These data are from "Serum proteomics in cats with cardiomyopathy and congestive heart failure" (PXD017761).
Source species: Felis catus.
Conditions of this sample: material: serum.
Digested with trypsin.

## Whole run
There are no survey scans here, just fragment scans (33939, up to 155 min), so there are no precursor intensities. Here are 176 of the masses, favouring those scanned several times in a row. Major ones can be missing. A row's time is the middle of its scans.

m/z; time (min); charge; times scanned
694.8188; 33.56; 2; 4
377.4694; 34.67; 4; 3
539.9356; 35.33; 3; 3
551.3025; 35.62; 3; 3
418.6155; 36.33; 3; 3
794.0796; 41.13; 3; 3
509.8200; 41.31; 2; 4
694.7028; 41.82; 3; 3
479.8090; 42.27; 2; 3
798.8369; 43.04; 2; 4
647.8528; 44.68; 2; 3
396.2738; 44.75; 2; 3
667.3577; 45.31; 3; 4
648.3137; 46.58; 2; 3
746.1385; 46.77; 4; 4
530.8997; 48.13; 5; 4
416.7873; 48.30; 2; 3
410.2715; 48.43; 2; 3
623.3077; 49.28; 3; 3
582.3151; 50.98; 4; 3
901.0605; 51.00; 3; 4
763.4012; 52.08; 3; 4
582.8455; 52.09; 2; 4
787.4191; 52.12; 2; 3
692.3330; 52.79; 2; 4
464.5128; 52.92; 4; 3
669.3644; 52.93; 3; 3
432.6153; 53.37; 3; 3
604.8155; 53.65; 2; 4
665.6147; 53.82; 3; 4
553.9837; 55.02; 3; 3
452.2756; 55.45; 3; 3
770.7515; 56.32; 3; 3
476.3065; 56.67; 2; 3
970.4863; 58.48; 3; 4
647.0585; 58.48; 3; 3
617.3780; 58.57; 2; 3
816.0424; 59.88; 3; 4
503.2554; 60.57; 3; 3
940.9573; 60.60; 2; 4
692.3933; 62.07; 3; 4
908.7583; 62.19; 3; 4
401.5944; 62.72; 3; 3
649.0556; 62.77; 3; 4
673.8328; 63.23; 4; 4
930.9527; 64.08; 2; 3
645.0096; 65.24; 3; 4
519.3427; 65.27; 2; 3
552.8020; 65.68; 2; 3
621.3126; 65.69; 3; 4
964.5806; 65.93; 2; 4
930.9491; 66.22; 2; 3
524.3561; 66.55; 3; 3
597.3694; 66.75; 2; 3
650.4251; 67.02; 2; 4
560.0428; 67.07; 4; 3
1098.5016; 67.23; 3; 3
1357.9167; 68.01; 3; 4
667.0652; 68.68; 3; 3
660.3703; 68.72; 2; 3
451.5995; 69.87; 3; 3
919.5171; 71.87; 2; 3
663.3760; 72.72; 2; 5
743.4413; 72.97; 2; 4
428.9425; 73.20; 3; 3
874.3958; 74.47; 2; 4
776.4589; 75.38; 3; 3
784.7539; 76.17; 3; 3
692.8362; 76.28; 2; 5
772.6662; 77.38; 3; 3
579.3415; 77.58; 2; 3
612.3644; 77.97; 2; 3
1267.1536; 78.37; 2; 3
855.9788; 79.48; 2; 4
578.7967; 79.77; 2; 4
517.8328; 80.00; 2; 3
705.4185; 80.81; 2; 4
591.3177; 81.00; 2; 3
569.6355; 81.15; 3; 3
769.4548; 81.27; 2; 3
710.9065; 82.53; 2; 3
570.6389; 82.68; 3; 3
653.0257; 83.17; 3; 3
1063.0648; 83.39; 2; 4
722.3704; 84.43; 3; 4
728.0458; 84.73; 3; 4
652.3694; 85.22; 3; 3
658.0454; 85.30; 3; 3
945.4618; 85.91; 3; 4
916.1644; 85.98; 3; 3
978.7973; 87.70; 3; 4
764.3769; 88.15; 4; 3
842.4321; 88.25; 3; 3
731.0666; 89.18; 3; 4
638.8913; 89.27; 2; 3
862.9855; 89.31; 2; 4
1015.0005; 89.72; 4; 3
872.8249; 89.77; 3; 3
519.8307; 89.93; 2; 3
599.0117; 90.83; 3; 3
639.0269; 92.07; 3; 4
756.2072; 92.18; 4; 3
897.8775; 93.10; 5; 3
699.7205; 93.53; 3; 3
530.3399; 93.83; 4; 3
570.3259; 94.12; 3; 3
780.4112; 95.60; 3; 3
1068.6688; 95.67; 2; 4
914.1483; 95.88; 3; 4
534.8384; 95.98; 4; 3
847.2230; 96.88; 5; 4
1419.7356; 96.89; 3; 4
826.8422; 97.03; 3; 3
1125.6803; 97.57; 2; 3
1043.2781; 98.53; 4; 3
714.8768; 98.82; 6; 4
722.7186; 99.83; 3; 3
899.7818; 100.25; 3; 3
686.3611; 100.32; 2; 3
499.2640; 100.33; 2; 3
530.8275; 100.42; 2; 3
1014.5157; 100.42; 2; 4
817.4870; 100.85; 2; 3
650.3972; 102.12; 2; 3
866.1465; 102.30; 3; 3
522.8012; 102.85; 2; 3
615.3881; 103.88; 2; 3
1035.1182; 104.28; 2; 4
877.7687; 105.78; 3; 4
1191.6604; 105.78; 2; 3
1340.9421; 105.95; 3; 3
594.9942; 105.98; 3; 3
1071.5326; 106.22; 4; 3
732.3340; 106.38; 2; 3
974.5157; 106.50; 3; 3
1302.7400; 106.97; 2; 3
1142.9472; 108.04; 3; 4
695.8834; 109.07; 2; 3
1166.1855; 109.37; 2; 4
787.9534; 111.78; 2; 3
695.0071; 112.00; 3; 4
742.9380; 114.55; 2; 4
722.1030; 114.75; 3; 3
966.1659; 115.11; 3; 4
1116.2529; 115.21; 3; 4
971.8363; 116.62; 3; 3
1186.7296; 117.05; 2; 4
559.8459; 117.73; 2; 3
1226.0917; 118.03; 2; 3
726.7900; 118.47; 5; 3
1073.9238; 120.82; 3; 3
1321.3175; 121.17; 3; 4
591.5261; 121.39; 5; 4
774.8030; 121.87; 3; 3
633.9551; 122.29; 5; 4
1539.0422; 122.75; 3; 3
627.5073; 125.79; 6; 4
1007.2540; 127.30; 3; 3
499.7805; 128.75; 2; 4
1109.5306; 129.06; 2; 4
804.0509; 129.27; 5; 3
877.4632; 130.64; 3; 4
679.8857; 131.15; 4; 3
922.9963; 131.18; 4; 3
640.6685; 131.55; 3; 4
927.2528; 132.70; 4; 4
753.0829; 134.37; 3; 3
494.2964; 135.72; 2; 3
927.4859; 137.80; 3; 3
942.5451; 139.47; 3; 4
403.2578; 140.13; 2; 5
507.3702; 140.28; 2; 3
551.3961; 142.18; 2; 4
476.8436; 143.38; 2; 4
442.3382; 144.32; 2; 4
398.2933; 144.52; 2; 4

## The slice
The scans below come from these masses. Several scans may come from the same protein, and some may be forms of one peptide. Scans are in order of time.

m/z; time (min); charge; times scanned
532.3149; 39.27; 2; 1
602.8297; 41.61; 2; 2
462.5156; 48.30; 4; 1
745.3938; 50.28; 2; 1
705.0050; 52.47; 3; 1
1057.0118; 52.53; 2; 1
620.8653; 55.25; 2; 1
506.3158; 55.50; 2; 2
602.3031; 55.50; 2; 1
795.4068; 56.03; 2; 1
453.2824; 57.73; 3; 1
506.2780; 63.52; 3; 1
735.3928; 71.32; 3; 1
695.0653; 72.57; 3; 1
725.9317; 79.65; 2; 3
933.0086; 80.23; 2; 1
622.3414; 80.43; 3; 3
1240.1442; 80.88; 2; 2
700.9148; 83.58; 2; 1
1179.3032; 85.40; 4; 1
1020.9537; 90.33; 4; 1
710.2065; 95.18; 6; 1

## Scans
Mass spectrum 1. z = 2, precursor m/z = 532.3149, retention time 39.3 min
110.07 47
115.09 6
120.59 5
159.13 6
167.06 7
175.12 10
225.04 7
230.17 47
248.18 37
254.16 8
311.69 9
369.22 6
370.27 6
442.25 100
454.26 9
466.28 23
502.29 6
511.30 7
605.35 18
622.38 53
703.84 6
What each peak is: y1 +R at 175.12 | y3 +PP at 369.22 | y5 +PR at 622.38 | y5++ at 311.69 | b2 +[TMT6plex]-PD at 442.25 | y2-H2O at 254.16 | y5-NH3 at 605.35 | whole tag at 230.17
Call: [TMT6plex]-PDPRPPR - 60%; or something unlisted - 40%

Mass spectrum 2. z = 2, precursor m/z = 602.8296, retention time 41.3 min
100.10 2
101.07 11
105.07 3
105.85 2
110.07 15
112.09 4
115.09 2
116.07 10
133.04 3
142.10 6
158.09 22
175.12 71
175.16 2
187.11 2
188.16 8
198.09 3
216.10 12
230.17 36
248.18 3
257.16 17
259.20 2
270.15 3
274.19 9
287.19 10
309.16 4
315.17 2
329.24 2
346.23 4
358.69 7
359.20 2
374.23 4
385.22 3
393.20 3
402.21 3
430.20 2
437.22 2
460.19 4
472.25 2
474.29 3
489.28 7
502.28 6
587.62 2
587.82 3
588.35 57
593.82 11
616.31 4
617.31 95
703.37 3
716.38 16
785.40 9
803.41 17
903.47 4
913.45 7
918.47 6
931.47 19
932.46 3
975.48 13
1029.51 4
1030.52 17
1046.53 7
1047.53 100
What each peak is: y1 +R at 175.12 | y2 +V at 274.19 | y4 +SQ at 489.28 | y5 +V at 588.35 | y6 +D at 703.37 | y8 +SQ at 918.47 | b1 +[TMT6plex]-G at 287.19 | b2 +S at 374.23 | b3 +Q at 502.28 | b4 +D at 617.31 | b5 +V at 716.38 | b6 +S at 803.41 | b7 +Q at 931.47 | y1-NH3 at 158.09 | y2-NH3 at 257.16 | y3-NH3 at 385.22 | y4-NH3 at 472.25 | b6-H2O at 785.40 | b7-H2O at 913.45 | a1 at 259.20 | a2 at 346.23 | a3 at 474.29 | a7 at 903.47 | precursor-H2O++ at 593.82 | internal VS at 187.11 | internal SQ-H2O at 198.09 | internal SQ at 216.10 | internal VSQ at 315.17 | Q immonium at 101.07 | R-NH3 immonium at 112.09 | whole tag at 230.17
Call: [TMT6plex]-GSQDVSQVR - 99%
From: Polymeric immunoglobulin receptor (PIGR, A0ABI7W8F2)

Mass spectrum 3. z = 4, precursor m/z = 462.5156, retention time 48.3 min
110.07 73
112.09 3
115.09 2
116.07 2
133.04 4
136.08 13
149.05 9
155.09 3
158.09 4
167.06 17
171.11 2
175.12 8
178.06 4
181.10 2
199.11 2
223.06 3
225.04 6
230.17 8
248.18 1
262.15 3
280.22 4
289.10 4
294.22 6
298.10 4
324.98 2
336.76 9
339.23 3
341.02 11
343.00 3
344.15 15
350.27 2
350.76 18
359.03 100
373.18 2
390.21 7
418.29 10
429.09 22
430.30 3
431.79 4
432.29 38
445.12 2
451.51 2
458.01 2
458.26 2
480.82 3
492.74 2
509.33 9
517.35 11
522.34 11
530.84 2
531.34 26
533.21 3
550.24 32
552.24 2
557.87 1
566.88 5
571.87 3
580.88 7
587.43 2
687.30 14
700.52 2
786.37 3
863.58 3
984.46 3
What each peak is: y1 +R at 175.12 | y2 +S at 262.15 | y3 +Q at 390.21 | y4 +C[Carbamidomethyl] at 550.24 | y5 +H at 687.30 | y5++ at 344.15 | y6 +V at 786.37 | y8 +PT at 984.46 | y8++ at 492.74 | b1 +[TMT6plex]-K[TMT6plex] at 587.43 | b1++ at 294.22 | b2 +I at 700.52 | b2++ at 350.76 | b3 +Y at 863.58 | b3++ at 432.29 | b4++ +P at 480.82 | b5++ +T at 531.34 | b6++ +V at 580.88 | y1-NH3 at 158.09 | y3-NH3 at 373.18 | y4-NH3 at 533.21 | b5-H2O++ at 522.34 | b6-H2O++ at 571.87 | precursor-H2O++++ at 458.01 | precursor-NH3++++ at 458.26 | internal PT-CO at 171.11 | internal PT-H2O at 181.10 | internal PT at 199.11 | internal C[Carbamidomethyl]Q at 289.10 | internal HC[Carbamidomethyl] at 298.10 | H immonium at 110.07 | R-NH3 immonium at 112.09 | C(cam) immonium at 133.04 | Y immonium at 136.08 | whole tag at 230.17
Call: [TMT6plex]-K[TMT6plex]IYPTVHC[Carbamidomethyl]QSR - 99%
From: Cystatin kininogen-type domain-containing protein (KNG1, A0ABI7ZF99)

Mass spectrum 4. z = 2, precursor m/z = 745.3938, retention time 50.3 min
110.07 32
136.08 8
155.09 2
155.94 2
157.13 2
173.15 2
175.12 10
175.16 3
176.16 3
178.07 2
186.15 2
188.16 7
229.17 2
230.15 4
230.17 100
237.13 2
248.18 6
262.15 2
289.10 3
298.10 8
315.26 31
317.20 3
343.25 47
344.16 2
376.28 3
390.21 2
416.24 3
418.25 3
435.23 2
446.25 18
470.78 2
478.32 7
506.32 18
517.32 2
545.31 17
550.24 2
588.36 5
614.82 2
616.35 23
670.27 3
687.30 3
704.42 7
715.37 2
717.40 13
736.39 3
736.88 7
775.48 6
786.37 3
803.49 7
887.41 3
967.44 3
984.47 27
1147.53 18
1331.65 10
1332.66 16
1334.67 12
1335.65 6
Against scan 3, this peptide measures about 357.26 Da lighter. The peaks in common include scan 3's y1, y2, y3, y4, y5, y5++, y6 and y8. Moved by the same mass: that scan's b2 to 343.25 (b1 here), b3 to 506.32 (b2 here).
What each peak is: y1 +R at 175.12 | y2 +S at 262.15 | y3 +Q at 390.21 | y4 +C[Carbamidomethyl] at 550.24 | y5 +H at 687.30 | y5++ at 344.16 | y6 +V at 786.37 | y7 +T at 887.41 | y8 +P at 984.47 | y9 +Y at 1147.53 | b1 +[TMT6plex]-I at 343.25 | b2 +Y at 506.32 | b4 +PT at 704.42 | b5 +V at 803.49 | b6++ +H at 470.78 | b8++ +C[Carbamidomethyl]Q at 614.82 | y5-NH3 at 670.27 | y8-NH3 at 967.44 | a1 at 315.26 | a2 at 478.32 | precursor-H2O++ at 736.39 | precursor-NH3++ at 736.88 | internal VH at 237.13 | internal C[Carbamidomethyl]Q at 289.10 | internal HC[Carbamidomethyl] at 298.10 | internal PTVH at 435.23 | H immonium at 110.07 | Y immonium at 136.08 | whole tag at 230.17
Call: [TMT6plex]-IYPTVHC[Carbamidomethyl]QSR - 99%
From: Cystatin kininogen-type domain-containing protein (KNG1, A0ABI7ZF99)

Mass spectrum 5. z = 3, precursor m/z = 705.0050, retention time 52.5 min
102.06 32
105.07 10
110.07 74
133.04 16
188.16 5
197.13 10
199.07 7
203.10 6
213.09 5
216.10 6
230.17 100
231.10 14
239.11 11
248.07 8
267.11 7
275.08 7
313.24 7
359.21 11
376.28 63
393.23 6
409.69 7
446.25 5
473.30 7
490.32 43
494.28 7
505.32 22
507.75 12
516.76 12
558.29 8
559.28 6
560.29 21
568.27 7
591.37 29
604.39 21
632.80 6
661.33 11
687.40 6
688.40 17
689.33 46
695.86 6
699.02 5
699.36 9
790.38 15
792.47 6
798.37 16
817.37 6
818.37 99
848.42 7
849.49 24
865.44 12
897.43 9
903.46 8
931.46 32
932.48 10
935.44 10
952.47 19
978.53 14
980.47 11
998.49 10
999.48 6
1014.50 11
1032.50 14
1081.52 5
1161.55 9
What each peak is: y1 +K[TMT6plex] at 376.28 | y2 +N at 490.32 | y3 +T at 591.37 | y5 +C[Carbamidomethyl]N at 865.44 | y6 +S at 952.47 | y7 +E at 1081.52 | b1 +[TMT6plex]-E at 359.21 | b2 +S at 446.25 | b3 +N at 560.29 | b4 +E at 689.33 | b5 +E at 818.37 | b6 +L at 931.46 | b7 +T at 1032.50 | b8 +E at 1161.55 | y2-NH3 at 473.30 | y4-H2O at 687.40 | y5-NH3 at 848.42 | y6-NH3 at 935.44 | b7-H2O at 1014.50 | a5 at 790.38 | a6 at 903.46 | internal TE-CO at 203.10 | internal TE-H2O at 213.09 | internal NT at 216.10 | internal TE at 231.10 | internal SC[Carbamidomethyl] at 248.07 | internal C[Carbamidomethyl]N at 275.08 | E immonium at 102.06 | C(cam) immonium at 133.04 | whole tag at 230.17
Call: [TMT6plex]-ESNEELTESC[Carbamidomethyl]NTNK[TMT6plex] - 90%
From: Cystatin kininogen-type domain-containing protein (KNG1, A0ABI7ZF99)

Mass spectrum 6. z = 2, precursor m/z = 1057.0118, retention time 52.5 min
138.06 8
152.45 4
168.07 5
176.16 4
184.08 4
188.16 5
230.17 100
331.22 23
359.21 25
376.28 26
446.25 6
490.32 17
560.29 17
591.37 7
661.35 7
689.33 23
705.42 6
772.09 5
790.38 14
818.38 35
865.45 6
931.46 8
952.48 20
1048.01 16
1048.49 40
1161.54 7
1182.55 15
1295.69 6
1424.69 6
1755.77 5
The same neutral mass as scan 5, at another charge and at about the same time. The peaks in common include that scan's b5, b6, b8, y1, y2, y3, y5 and y6.
What each peak is: y1 +K[TMT6plex] at 376.28 | y2 +N at 490.32 | y3 +T at 591.37 | y4 +N at 705.42 | y5 +C[Carbamidomethyl] at 865.45 | y6 +S at 952.48 | y8 +TE at 1182.55 | y10 +EL at 1424.69 | b1 +[TMT6plex]-E at 359.21 | b2 +S at 446.25 | b3 +N at 560.29 | b4 +E at 689.33 | b5 +E at 818.38 | b6 +L at 931.46 | b8 +TE at 1161.54 | a1 at 331.22 | a5 at 790.38 | precursor-H2O++ at 1048.01 | precursor-NH3++ at 1048.49 | whole tag at 230.17
Call: [TMT6plex]-ESNEELTESC[Carbamidomethyl]NTNK[TMT6plex] - 99%
From: Cystatin kininogen-type domain-containing protein (KNG1, A0ABI7ZF99)

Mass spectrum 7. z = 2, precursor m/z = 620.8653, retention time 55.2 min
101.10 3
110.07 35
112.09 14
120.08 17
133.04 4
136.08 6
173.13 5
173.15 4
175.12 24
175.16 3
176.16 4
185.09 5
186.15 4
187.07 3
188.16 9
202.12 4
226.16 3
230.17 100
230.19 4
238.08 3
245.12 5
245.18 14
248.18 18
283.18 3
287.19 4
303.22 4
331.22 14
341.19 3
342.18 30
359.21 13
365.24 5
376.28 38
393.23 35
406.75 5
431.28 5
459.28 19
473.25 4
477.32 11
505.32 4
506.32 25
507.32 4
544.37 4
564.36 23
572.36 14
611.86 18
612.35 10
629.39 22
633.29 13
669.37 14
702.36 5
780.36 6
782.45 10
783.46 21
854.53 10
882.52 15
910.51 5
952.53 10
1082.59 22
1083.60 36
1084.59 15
What each peak is: y1 +R at 175.12 | y3 +PS at 359.21 | y6 +PGV at 612.35 | y7 +G at 669.37 | y8 +L at 782.45 | y9 +Q at 910.51 | b1 +[TMT6plex]-T at 331.22 | b2 +Q at 459.28 | b3 +L at 572.36 | b4 +G at 629.39 | b6 +PG at 783.46 | b7 +V at 882.52 | y2-NH3 at 245.12 | y3-H2O at 341.19 | y3-NH3 at 342.18 | a1 at 303.22 | a2 at 431.28 | a3 at 544.37 | a7 at 854.53 | precursor-H2O++ at 611.86 | R-NH3 immonium at 112.09 | whole tag at 230.17
Call: [TMT6plex]-TQLGPGVPSR - 99%
From: Ig lambda variable (A0A291NHA2)

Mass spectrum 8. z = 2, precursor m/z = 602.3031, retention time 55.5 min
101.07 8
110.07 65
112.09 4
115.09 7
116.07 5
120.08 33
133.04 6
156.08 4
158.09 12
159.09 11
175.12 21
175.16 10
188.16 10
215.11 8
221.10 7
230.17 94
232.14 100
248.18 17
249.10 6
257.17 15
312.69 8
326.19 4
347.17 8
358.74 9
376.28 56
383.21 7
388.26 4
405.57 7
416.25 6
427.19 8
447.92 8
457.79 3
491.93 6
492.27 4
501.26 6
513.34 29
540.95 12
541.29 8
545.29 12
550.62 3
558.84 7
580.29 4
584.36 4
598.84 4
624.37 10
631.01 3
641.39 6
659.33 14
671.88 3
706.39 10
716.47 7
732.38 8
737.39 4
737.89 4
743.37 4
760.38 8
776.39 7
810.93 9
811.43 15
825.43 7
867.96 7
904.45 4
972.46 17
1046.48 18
What each peak is: y1 +R at 175.12 | y2 +G at 232.14 | y3 +N[Deamidated] at 347.17 | b1 +[TMT6plex]-W at 416.25 | b2 +E at 545.29 | b3 +N at 659.33 | b4 +T at 760.38 | b6 +PN[Deamidated] at 972.46 | y1-NH3 at 158.09 | y2-NH3 at 215.11 | y4-NH3 at 427.19 | a1 at 388.26 | R-NH3 immonium at 112.09 | W immonium at 159.09 | whole tag at 230.17
Call: [TMT6plex]-WENTPN[Deamidated]GR - 99%
From: Polymeric immunoglobulin receptor (PIGR, A0ABI7W8F2)

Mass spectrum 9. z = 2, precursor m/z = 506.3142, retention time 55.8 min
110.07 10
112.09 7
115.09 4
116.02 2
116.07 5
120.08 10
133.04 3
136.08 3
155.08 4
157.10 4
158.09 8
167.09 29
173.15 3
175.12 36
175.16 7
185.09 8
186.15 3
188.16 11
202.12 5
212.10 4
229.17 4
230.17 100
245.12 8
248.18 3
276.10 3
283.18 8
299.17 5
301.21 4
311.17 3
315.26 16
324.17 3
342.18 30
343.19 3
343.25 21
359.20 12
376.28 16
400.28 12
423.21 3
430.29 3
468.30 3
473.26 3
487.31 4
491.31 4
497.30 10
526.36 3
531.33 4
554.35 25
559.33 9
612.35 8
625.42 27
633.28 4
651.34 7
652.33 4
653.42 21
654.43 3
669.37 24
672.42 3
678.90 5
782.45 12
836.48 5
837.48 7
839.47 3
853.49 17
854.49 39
Against scan 7, this peptide measures about 229.10 Da lighter. Recurring here: scan 7's y1, y3, y6 and y7. Moved by the same mass: scan 7's b3 to 343.25 (b1 here), b4 to 400.28 (b2 here), b6 to 554.35 (b4 here), b7 to 653.42 (b5 here).
What each peak is: y1 +R at 175.12 | y3 +PS at 359.20 | y6 +PGV at 612.35 | y7 +G at 669.37 | b1 +[TMT6plex]-L at 343.25 | b2 +G at 400.28 | b4 +PG at 554.35 | b5 +V at 653.42 | y1-NH3 at 158.09 | y2-NH3 at 245.12 | y3-NH3 at 342.18 | a1 at 315.26 | a4 at 526.36 | a5 at 625.42 | precursor-H2O++ at 497.30 | internal GPG at 212.10 | internal GPGV at 311.17 | R-NH3 immonium at 112.09 | whole tag at 230.17
Call: [TMT6plex]-LGPGVPSR - 98%
From: Ig lambda variable (A0A291NHA2)

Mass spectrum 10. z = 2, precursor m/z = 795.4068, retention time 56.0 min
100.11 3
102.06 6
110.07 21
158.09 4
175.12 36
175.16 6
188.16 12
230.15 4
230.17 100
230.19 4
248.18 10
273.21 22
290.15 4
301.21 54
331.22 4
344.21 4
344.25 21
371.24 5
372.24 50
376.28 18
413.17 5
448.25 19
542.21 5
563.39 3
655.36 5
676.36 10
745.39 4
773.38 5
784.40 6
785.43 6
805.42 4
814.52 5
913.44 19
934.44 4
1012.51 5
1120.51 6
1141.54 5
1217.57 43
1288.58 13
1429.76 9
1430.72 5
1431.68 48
What each peak is: y1 +R at 175.12 | y4 +SSV at 448.25 | y6 +VE at 676.36 | y7 +E at 805.42 | y8 +E at 934.44 | y10 +GE at 1120.51 | y11 +P at 1217.57 | y12 +A at 1288.58 | b1 +[TMT6plex]-A at 301.21 | b2 +A at 372.24 | b5 +PGE at 655.36 | b6 +E at 784.40 | b7 +E at 913.44 | b8 +V at 1012.51 | b9 +E at 1141.54 | y1-NH3 at 158.09 | a1 at 273.21 | a2 at 344.25 | internal PGEE at 413.17 | internal PGEEE at 542.21 | E immonium at 102.06 | whole tag at 230.17
Call: [TMT6plex]-AAPGEEEVESSVR via the M+1 peak - 99%
From: Polymeric immunoglobulin receptor (PIGR, A0ABI7W8F2)

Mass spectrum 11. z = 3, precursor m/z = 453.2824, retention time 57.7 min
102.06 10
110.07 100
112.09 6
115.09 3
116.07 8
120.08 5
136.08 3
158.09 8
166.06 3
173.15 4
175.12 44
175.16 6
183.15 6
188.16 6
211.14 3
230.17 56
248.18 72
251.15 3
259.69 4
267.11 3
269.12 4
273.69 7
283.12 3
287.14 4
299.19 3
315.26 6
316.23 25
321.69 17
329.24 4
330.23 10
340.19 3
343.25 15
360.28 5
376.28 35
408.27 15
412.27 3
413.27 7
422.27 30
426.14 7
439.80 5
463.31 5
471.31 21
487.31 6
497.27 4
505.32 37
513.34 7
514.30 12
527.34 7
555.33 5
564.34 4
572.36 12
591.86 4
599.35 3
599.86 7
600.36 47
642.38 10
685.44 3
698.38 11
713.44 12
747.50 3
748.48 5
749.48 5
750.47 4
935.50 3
What each peak is: no assignments
Call: none found

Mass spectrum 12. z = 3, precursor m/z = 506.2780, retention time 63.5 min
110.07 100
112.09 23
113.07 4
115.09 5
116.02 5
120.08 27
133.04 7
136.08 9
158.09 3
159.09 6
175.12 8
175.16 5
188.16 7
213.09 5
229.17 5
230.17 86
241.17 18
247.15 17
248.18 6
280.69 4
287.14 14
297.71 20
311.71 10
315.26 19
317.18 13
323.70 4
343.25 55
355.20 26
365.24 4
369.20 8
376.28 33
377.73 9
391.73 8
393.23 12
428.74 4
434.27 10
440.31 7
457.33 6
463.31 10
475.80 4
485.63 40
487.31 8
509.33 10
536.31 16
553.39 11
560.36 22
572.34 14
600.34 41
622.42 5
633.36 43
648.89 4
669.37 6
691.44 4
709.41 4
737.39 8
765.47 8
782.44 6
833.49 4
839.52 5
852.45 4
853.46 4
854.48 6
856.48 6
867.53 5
What each peak is: y1 +K[TMT6plex] at 376.28 | y2 +C[Carbamidomethyl] at 536.31 | y3 +P at 633.36 | y3++ at 317.18 | b1 +[TMT6plex]-L at 343.25 | b2 +P at 440.31 | b3 +C[Carbamidomethyl] at 600.34 | b4 +H at 737.39 | b4++ at 369.20 | a1 at 315.26 | a3 at 572.34 | H immonium at 110.07 | F immonium at 120.08 | C(cam) immonium at 133.04 | whole tag at 230.17
Call: [TMT6plex]-LPC[Carbamidomethyl]HFPC[Carbamidomethyl]K[TMT6plex] - 99%
From: Polymeric immunoglobulin receptor (PIGR, A0ABI7W8F2)

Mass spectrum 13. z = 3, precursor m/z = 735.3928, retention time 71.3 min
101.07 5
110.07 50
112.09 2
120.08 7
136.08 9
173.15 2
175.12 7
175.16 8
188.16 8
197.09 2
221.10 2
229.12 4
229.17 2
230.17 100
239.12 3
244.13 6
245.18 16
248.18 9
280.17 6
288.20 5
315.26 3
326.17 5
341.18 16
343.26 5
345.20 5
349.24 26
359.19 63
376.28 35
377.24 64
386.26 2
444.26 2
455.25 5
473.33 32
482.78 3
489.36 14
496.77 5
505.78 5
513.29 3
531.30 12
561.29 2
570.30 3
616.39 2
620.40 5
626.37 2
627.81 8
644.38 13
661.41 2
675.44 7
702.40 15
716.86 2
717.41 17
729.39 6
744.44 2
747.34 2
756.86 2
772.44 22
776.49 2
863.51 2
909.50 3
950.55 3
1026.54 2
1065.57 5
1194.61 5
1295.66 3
What each peak is: y1 +K[TMT6plex] at 376.28 | y2 +L at 489.36 | y2++ at 245.18 | y3 +W at 675.44 | y4 +T at 776.49 | y5 +S at 863.51 | y6 +S at 950.55 | y7 +D at 1065.57 | y8 +E at 1194.61 | y9 +T at 1295.66 | y10++ +H at 716.86 | b1 +[TMT6plex]-D at 345.20 | b2 +V at 444.26 | b3 +S at 531.30 | b4 +I at 644.38 | b5 +Q at 772.44 | b6 +H at 909.50 | b6++ at 455.25 | b7++ +T at 505.78 | b8++ +E at 570.30 | b9++ +D at 627.81 | b3-H2O at 513.29 | b4-H2O at 626.37 | b7-H2O++ at 496.77 | b8-H2O++ at 561.29 | b12-NH3++ at 756.86 | a4 at 616.39 | a5 at 744.44 | precursor-H2O+++ at 729.39 | Q immonium at 101.07 | H immonium at 110.07 | whole tag at 230.17
Call: [TMT6plex]-DVSIQHTEDSSTWLK[TMT6plex] - 99%
From: Serpin domain-containing protein (SERPING1, A0ABI7Y7Z6)

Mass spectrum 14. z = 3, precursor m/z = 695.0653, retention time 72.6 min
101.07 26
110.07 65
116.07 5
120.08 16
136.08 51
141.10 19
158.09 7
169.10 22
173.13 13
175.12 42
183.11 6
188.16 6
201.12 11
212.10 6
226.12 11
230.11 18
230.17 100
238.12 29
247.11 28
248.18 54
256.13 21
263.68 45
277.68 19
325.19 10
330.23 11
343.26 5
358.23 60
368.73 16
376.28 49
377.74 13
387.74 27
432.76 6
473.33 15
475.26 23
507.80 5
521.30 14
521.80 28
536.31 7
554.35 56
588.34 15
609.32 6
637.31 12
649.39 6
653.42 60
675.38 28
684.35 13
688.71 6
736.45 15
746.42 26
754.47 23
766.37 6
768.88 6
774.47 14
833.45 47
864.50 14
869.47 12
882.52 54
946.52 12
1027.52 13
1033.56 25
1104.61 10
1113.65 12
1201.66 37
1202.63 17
What each peak is: y1 +R at 175.12 | y5 at 475.26 | y6 +L at 588.34 | y7 +S at 675.38 | y8 +A at 746.42 | y9 +S at 833.45 | y11 +SL at 1033.56 | y12 +A at 1104.61 | y13 +P at 1201.66 | b1 +[TMT6plex]-Q at 358.23 | b3 +PV at 554.35 | b4 +V at 653.42 | b5 +T at 754.47 | b6 +Q at 882.52 | y1-NH3 at 158.09 | b5-H2O at 736.45 | a1 at 330.23 | internal GAT-H2O at 212.10 | internal GAT at 230.11 | internal PAS-H2O at 238.12 | internal PAS at 256.13 | Q immonium at 101.07 | whole tag at 230.17
Call: [TMT6plex]-QPVVTQPASLSASLGATAR - 99%
From: Ig lambda variable (A0A291NHA2)

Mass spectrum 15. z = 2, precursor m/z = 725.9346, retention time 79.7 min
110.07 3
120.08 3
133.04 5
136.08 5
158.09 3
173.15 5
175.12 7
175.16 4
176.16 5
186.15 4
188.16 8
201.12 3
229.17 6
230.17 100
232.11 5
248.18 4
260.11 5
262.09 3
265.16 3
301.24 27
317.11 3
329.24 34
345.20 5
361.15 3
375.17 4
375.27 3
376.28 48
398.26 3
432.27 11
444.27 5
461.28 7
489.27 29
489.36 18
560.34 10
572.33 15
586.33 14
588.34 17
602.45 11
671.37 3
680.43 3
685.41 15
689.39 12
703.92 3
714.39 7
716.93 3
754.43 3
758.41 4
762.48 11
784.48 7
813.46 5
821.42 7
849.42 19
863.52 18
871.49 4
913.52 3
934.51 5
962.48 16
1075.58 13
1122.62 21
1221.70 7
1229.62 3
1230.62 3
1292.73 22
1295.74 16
What each peak is: y1 +K[TMT6plex] at 376.28 | y2 +L at 489.36 | y7 at 1122.62 | b1 +[TMT6plex]-V at 329.24 | b2 +N[Deamidated] at 444.27 | b7 at 1075.58 | a1 at 301.24 | precursor-H2O++ at 716.93 | F immonium at 120.08 | whole tag at 230.17
Call: [TMT6plex]-VN[Deamidated]IEFELK[TMT6plex] - 55%; or something unlisted - 45%
From: Synaptonemal complex protein 1 (SYCP1, A0ABI7YN39), if the peptide is right

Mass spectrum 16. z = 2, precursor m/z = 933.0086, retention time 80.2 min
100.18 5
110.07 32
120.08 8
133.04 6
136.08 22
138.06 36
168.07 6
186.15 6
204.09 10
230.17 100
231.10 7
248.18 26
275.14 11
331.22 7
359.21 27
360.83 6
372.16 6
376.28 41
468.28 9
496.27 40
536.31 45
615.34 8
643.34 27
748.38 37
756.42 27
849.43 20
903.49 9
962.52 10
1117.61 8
What each peak is: y1 +K[TMT6plex] at 376.28 | y2 +C[Carbamidomethyl] at 536.31 | y4 +PD at 748.38 | y5 +T at 849.43 | y6 +L at 962.52 | b1 +[TMT6plex]-E at 359.21 | b2 +H at 496.27 | b3 +F at 643.34 | b4 +L at 756.42 | b5 +F at 903.49 | b7 +LT at 1117.61 | a1 at 331.22 | a2 at 468.28 | a3 at 615.34 | H immonium at 110.07 | F immonium at 120.08 | C(cam) immonium at 133.04 | whole tag at 230.17
Call: [TMT6plex]-EHFLFLTPDC[Carbamidomethyl]K[TMT6plex] - 99%
From: Cystatin kininogen-type domain-containing protein (KNG1, A0ABI7ZF99)

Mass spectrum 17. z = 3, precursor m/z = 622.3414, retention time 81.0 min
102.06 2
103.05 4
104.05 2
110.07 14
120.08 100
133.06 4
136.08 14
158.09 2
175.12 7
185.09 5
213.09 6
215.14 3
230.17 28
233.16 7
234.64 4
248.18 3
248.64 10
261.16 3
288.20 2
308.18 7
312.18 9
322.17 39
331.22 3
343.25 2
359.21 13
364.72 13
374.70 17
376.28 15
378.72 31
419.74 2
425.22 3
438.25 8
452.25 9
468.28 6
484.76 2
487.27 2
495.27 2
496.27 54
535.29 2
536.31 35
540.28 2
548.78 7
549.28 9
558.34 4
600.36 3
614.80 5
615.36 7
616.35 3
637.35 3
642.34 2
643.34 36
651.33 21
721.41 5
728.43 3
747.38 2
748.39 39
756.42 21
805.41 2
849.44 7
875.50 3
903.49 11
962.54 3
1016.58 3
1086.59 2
The same neutral mass as scan 16, in a different charge state. The peaks in common include scan 16's b2, b3, b4, b5, y1, y2, y4 and y5.
What each peak is: y1 +K[TMT6plex] at 376.28 | y2 +C[Carbamidomethyl] at 536.31 | y3 +D at 651.33 | y4 +P at 748.39 | y4++ at 374.70 | y5 +T at 849.44 | y5++ at 425.22 | b1 +[TMT6plex]-E at 359.21 | b2 +H at 496.27 | b2++ at 248.64 | b3 +F at 643.34 | b3++ at 322.17 | b4 +L at 756.42 | b4++ at 378.72 | b5 +F at 903.49 | b5++ at 452.25 | b6 +L at 1016.58 | a1 at 331.22 | a2 at 468.28 | a4 at 728.43 | a5 at 875.50 | internal PD-CO at 185.09 | internal PD at 213.09 | internal LT at 215.14 | internal FL-CO at 233.16 | internal FL at 261.16 | E immonium at 102.06 | H immonium at 110.07 | F immonium at 120.08 | whole tag at 230.17
Call: [TMT6plex]-EHFLFLTPDC[Carbamidomethyl]K[TMT6plex] - 99%
From: Cystatin kininogen-type domain-containing protein (KNG1, A0ABI7ZF99)

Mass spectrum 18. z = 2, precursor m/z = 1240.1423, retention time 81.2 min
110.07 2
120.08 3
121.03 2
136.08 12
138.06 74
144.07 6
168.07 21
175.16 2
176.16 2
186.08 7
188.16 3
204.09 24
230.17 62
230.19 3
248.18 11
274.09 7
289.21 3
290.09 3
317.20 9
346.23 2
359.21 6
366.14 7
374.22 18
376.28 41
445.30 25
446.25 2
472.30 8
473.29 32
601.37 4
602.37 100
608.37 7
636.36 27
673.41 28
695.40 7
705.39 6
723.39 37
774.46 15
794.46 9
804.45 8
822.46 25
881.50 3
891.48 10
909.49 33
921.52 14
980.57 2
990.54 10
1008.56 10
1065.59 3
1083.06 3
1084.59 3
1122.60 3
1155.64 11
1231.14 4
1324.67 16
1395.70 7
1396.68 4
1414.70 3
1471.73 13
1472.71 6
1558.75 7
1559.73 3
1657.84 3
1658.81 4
What each peak is: y1 +K[TMT6plex] at 376.28 | y3 +PE at 602.37 | y4 +A at 673.41 | y5 +T at 774.46 | y6 +F at 921.52 | y7 +Y at 1084.59 | y8 +A at 1155.64 | y11 +GSD at 1414.70 | y12 +G at 1471.73 | y14 +SV at 1657.84 | b1 +[TMT6plex]-S at 317.20 | b2 +G at 374.22 | b3 +V at 473.29 | b4 +Y at 636.36 | b5 +S at 723.39 | b6 +V at 822.46 | b7 +S at 909.49 | b8 +V at 1008.56 | b9 +G at 1065.59 | b10 +G at 1122.60 | b12 +SD at 1324.67 | b13 +A at 1395.70 | b14 +Y at 1558.75 | y11-H2O at 1396.68 | b5-H2O at 705.39 | b6-H2O at 804.45 | b7-H2O at 891.48 | b8-H2O at 990.54 | a1 at 289.21 | a2 at 346.23 | a3 at 445.30 | a4 at 608.37 | a5 at 695.40 | a6 at 794.46 | a7 at 881.50 | precursor-H2O++ at 1231.14 | F immonium at 120.08 | Y immonium at 136.08 | whole tag at 230.17
Call: [TMT6plex]-SGVYSVSVGGSDAYFTAPEK[TMT6plex] - 99%
From: Pentraxin family member (CRP, A0ABI7XJI2)

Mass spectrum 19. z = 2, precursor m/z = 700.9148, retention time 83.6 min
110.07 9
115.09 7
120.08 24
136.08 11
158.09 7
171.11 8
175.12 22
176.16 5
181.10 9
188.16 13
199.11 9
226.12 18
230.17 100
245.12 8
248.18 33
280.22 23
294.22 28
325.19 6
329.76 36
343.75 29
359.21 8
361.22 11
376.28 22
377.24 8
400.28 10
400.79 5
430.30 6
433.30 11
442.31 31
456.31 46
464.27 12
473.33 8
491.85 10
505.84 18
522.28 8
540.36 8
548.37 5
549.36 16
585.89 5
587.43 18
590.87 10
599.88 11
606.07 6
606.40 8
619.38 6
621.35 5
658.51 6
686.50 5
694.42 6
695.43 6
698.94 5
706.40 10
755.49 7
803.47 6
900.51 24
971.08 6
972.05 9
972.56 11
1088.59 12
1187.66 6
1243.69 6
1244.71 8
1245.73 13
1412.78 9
What each peak is: y1 +K[TMT6plex] at 376.28 | y3 +TA at 548.37 | y4 +F at 695.43 | b1 +[TMT6plex]-F at 377.24 | b2 +S at 464.27 | b4 +IE at 706.40 | a3 at 549.36 | F immonium at 120.08 | whole tag at 230.17
Call: [TMT6plex]-FSIEFTAK[TMT6plex] - 90%
From: Cystatin kininogen-type domain-containing protein (KNG1, A0ABI7ZF99)
Another precursor seems to contribute: [TMT6plex]-K[TMT6plex]VPQVSTPTLVEVSR [z=3] - y1 at 175.12 | y3 at 361.22 | b2 at 686.50 | y7 at 803.47 | y8 at 900.51 | y10 at 1088.59 | y11 at 1187.66 | y13 at 1412.78

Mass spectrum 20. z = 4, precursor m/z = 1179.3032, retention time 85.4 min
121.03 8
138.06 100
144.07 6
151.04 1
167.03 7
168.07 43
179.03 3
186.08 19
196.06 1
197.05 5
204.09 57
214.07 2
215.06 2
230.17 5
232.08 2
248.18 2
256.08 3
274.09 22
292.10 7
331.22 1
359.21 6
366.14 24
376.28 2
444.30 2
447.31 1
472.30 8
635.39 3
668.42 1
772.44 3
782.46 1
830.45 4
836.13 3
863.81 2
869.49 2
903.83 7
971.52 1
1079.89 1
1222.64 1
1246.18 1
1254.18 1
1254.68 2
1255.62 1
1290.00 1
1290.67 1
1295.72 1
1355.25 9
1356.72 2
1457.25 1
What each peak is: y1 +K[TMT6plex] at 376.28 | y2 +A at 447.31 | y4 +ST at 635.39 | y5 +H at 772.44 | b1 +[TMT6plex]-E at 359.21 | b2 +I at 472.30 | b4 +PV at 668.42 | b5 +N at 782.46 | b6 +S at 869.49 | b16-NH3++ at 971.52 | a1 at 331.22 | a2 at 444.30 | HexNAc fragment oxonium at 138.06 | HexNAc fragment oxonium at 144.07 | HexNAc-2H2O oxonium at 168.07 | HexNAc-H2O oxonium at 186.08 | HexNAc oxonium at 204.09 | NeuAc-H2O oxonium at 274.09 | NeuAc oxonium at 292.10 | HexHexNAc oxonium at 366.14 | Y0+++ at 836.13 | Y1+++ at 903.83 | Y1++ at 1355.25 | whole tag at 230.17
Call: [TMT6plex]-EIPVNSPELEVALNHSTAK[TMT6plex], glycosylated (about 2206 Da of glycan, composition uncertain), taking the precursor as the M+2 isotope peak - 90%
From: Cystatin kininogen-type domain-containing protein (KNG1, A0ABI7ZF99)

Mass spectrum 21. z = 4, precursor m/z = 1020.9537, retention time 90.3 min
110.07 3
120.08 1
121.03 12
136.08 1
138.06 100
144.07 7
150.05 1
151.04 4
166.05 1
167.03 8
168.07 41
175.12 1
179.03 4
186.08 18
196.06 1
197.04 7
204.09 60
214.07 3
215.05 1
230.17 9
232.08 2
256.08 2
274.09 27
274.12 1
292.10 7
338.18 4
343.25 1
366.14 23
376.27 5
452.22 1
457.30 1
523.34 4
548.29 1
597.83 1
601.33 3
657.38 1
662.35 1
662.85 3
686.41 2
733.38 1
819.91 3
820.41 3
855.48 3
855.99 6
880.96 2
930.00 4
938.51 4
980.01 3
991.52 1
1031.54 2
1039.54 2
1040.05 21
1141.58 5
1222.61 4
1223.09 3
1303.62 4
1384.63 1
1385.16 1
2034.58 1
What each peak is: y1 +K[TMT6plex] at 376.27 | y2 +F at 523.34 | y3 +Y at 686.41 | b1 +[TMT6plex]-L at 343.25 | b2 +N at 457.30 | b4 +AE at 657.38 | HexNAc fragment oxonium at 138.06 | HexNAc fragment oxonium at 144.07 | HexNAc-2H2O oxonium at 168.07 | HexNAc-H2O oxonium at 186.08 | HexNAc oxonium at 204.09 | NeuAc-H2O oxonium at 274.09 | NeuAc oxonium at 292.10 | HexHexNAc oxonium at 366.14 | Y0++ at 938.51 | Y1++ at 1040.05 | Y2++ at 1141.58 | Y3++ at 1222.61 | F immonium at 120.08 | Y immonium at 136.08 | whole tag at 230.17
Call: [TMT6plex]-LNAENN[Glycan:HexNAc4Hex5NeuAc2]GTFYFK[TMT6plex] - 90%
From: Cystatin kininogen-type domain-containing protein (KNG1, A0ABI7ZF99)

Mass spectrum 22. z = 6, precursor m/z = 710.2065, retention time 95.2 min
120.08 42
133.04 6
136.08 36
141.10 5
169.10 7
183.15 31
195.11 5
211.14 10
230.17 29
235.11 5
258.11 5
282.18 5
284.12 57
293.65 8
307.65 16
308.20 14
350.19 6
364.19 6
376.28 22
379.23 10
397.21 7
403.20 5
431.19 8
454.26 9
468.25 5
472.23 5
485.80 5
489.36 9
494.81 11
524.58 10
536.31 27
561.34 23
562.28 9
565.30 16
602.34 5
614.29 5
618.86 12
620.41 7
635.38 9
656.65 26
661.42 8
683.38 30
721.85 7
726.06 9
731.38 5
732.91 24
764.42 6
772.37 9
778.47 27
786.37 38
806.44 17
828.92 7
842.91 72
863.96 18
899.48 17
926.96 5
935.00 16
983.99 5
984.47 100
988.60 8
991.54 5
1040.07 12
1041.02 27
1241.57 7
What each peak is: y1 +K[TMT6plex] at 376.28 | y2 +C[Carbamidomethyl] at 536.31 | y3 +V at 635.38 | y4 +E at 764.42 | y5++ +K[TMT6plex] at 561.34 | y6++ +D at 618.86 | y7++ +E at 683.38 | y8++ +V at 732.91 | y9++ +F at 806.44 | y10++ +D at 863.96 | y11++ +A at 899.48 | y12++ +A at 935.00 | y13++ +L at 991.54 | y14++ +P at 1040.07 | y15+++ +P at 726.06 | b2 +[TMT6plex]-SH at 454.26 | b3 +C[Carbamidomethyl] at 614.29 | b3++ at 307.65 | b4++ +I at 364.19 | b6++ +SE at 472.23 | b10++ at 721.85 | b11++ +E at 786.37 | b11+++ at 524.58 | b12++ +L at 842.91 | b12+++ at 562.28 | b14++ +PA at 926.96 | b15++ +D at 984.47 | b15+++ at 656.65 | b16++ +L at 1041.02 | internal PA-CO at 141.10 | internal PA at 169.10 | internal LP-CO at 183.15 | internal PP at 195.11 | internal LP at 211.14 | internal AAD at 258.11 | internal LPA at 282.18 | internal PAD at 284.12 | internal LPP at 308.20 | internal PPLA at 379.23 | internal LPAD at 397.21 | internal PLAAD at 468.25 | internal PPLAAD at 565.30 | internal EDK[TMT6plex] at 602.34 | internal EDK[TMT6plex]E at 731.38 | F immonium at 120.08 | C(cam) immonium at 133.04 | whole tag at 230.17
Call: [TMT6plex]-SHC[Carbamidomethyl]ISEVERDELPADLPPLAADFVEDK[TMT6plex]EVC[Carbamidomethyl]K[TMT6plex] - 75%; or something unlisted - 25%

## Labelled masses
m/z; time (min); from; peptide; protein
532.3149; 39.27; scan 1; [TMT6plex]-PDPRPPR (uncertain); -
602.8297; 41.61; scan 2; [TMT6plex]-GSQDVSQVR; PIGR
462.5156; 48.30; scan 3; [TMT6plex]-K[TMT6plex]IYPTVHC[Carbamidomethyl]QSR; KNG1
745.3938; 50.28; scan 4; [TMT6plex]-IYPTVHC[Carbamidomethyl]QSR; KNG1
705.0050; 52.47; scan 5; [TMT6plex]-ESNEELTESC[Carbamidomethyl]NTNK[TMT6plex]; KNG1
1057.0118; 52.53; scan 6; [TMT6plex]-ESNEELTESC[Carbamidomethyl]NTNK[TMT6plex]; KNG1
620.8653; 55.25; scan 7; [TMT6plex]-TQLGPGVPSR; Ig lambda variable (A0A291NHA2)
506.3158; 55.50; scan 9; [TMT6plex]-LGPGVPSR; Ig lambda variable (A0A291NHA2)
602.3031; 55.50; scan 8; [TMT6plex]-WENTPN[Deamidated]GR; PIGR
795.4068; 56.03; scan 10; [TMT6plex]-AAPGEEEVESSVR via the M+1 peak; PIGR
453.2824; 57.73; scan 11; unlabelled; -
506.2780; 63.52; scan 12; [TMT6plex]-LPC[Carbamidomethyl]HFPC[Carbamidomethyl]K[TMT6plex]; PIGR
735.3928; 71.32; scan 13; [TMT6plex]-DVSIQHTEDSSTWLK[TMT6plex]; SERPING1
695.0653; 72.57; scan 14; [TMT6plex]-QPVVTQPASLSASLGATAR; Ig lambda variable (A0A291NHA2)
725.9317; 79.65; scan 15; [TMT6plex]-VN[Deamidated]IEFELK[TMT6plex] (uncertain); SYCP1, if the peptide is right
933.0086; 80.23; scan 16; [TMT6plex]-EHFLFLTPDC[Carbamidomethyl]K[TMT6plex]; KNG1
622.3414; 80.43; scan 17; [TMT6plex]-EHFLFLTPDC[Carbamidomethyl]K[TMT6plex]; KNG1
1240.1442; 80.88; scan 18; [TMT6plex]-SGVYSVSVGGSDAYFTAPEK[TMT6plex]; CRP
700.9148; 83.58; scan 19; [TMT6plex]-FSIEFTAK[TMT6plex]; KNG1
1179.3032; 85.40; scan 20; [TMT6plex]-EIPVNSPELEVALNHSTAK[TMT6plex] plus an N-glycan near 2206 Da; its composition is open, taking the precursor as the M+2 isotope peak; KNG1
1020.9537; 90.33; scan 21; [TMT6plex]-LNAENN[Glycan:HexNAc4Hex5NeuAc2]GTFYFK[TMT6plex]; KNG1
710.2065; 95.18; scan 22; [TMT6plex]-SHC[Carbamidomethyl]ISEVERDELPADLPPLAADFVEDK[TMT6plex]EVC[Carbamidomethyl]K[TMT6plex] (uncertain); -

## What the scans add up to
- Scans 2, 8, 10 and 12: 4 peptides of Polymeric immunoglobulin receptor (PIGR, A0ABI7W8F2). These scans cover residues 386-393, 479-486 and 567-588 of its 760 residues.
- Scans 3, 4, 5, 6, 16, 17, 19, 20 and 21: 7 peptides of Cystatin kininogen-type domain-containing protein (KNG1, A0ABI7ZF99). These scans cover residues 209-219, 270-300, 317-324, 331-344 and 363-373 of its 427 residues.
- Scans 7, 9 and 14: 3 peptides of Ig lambda variable (A0A291NHA2). These scans cover residues 20-38 and 77-86 of its 197 residues.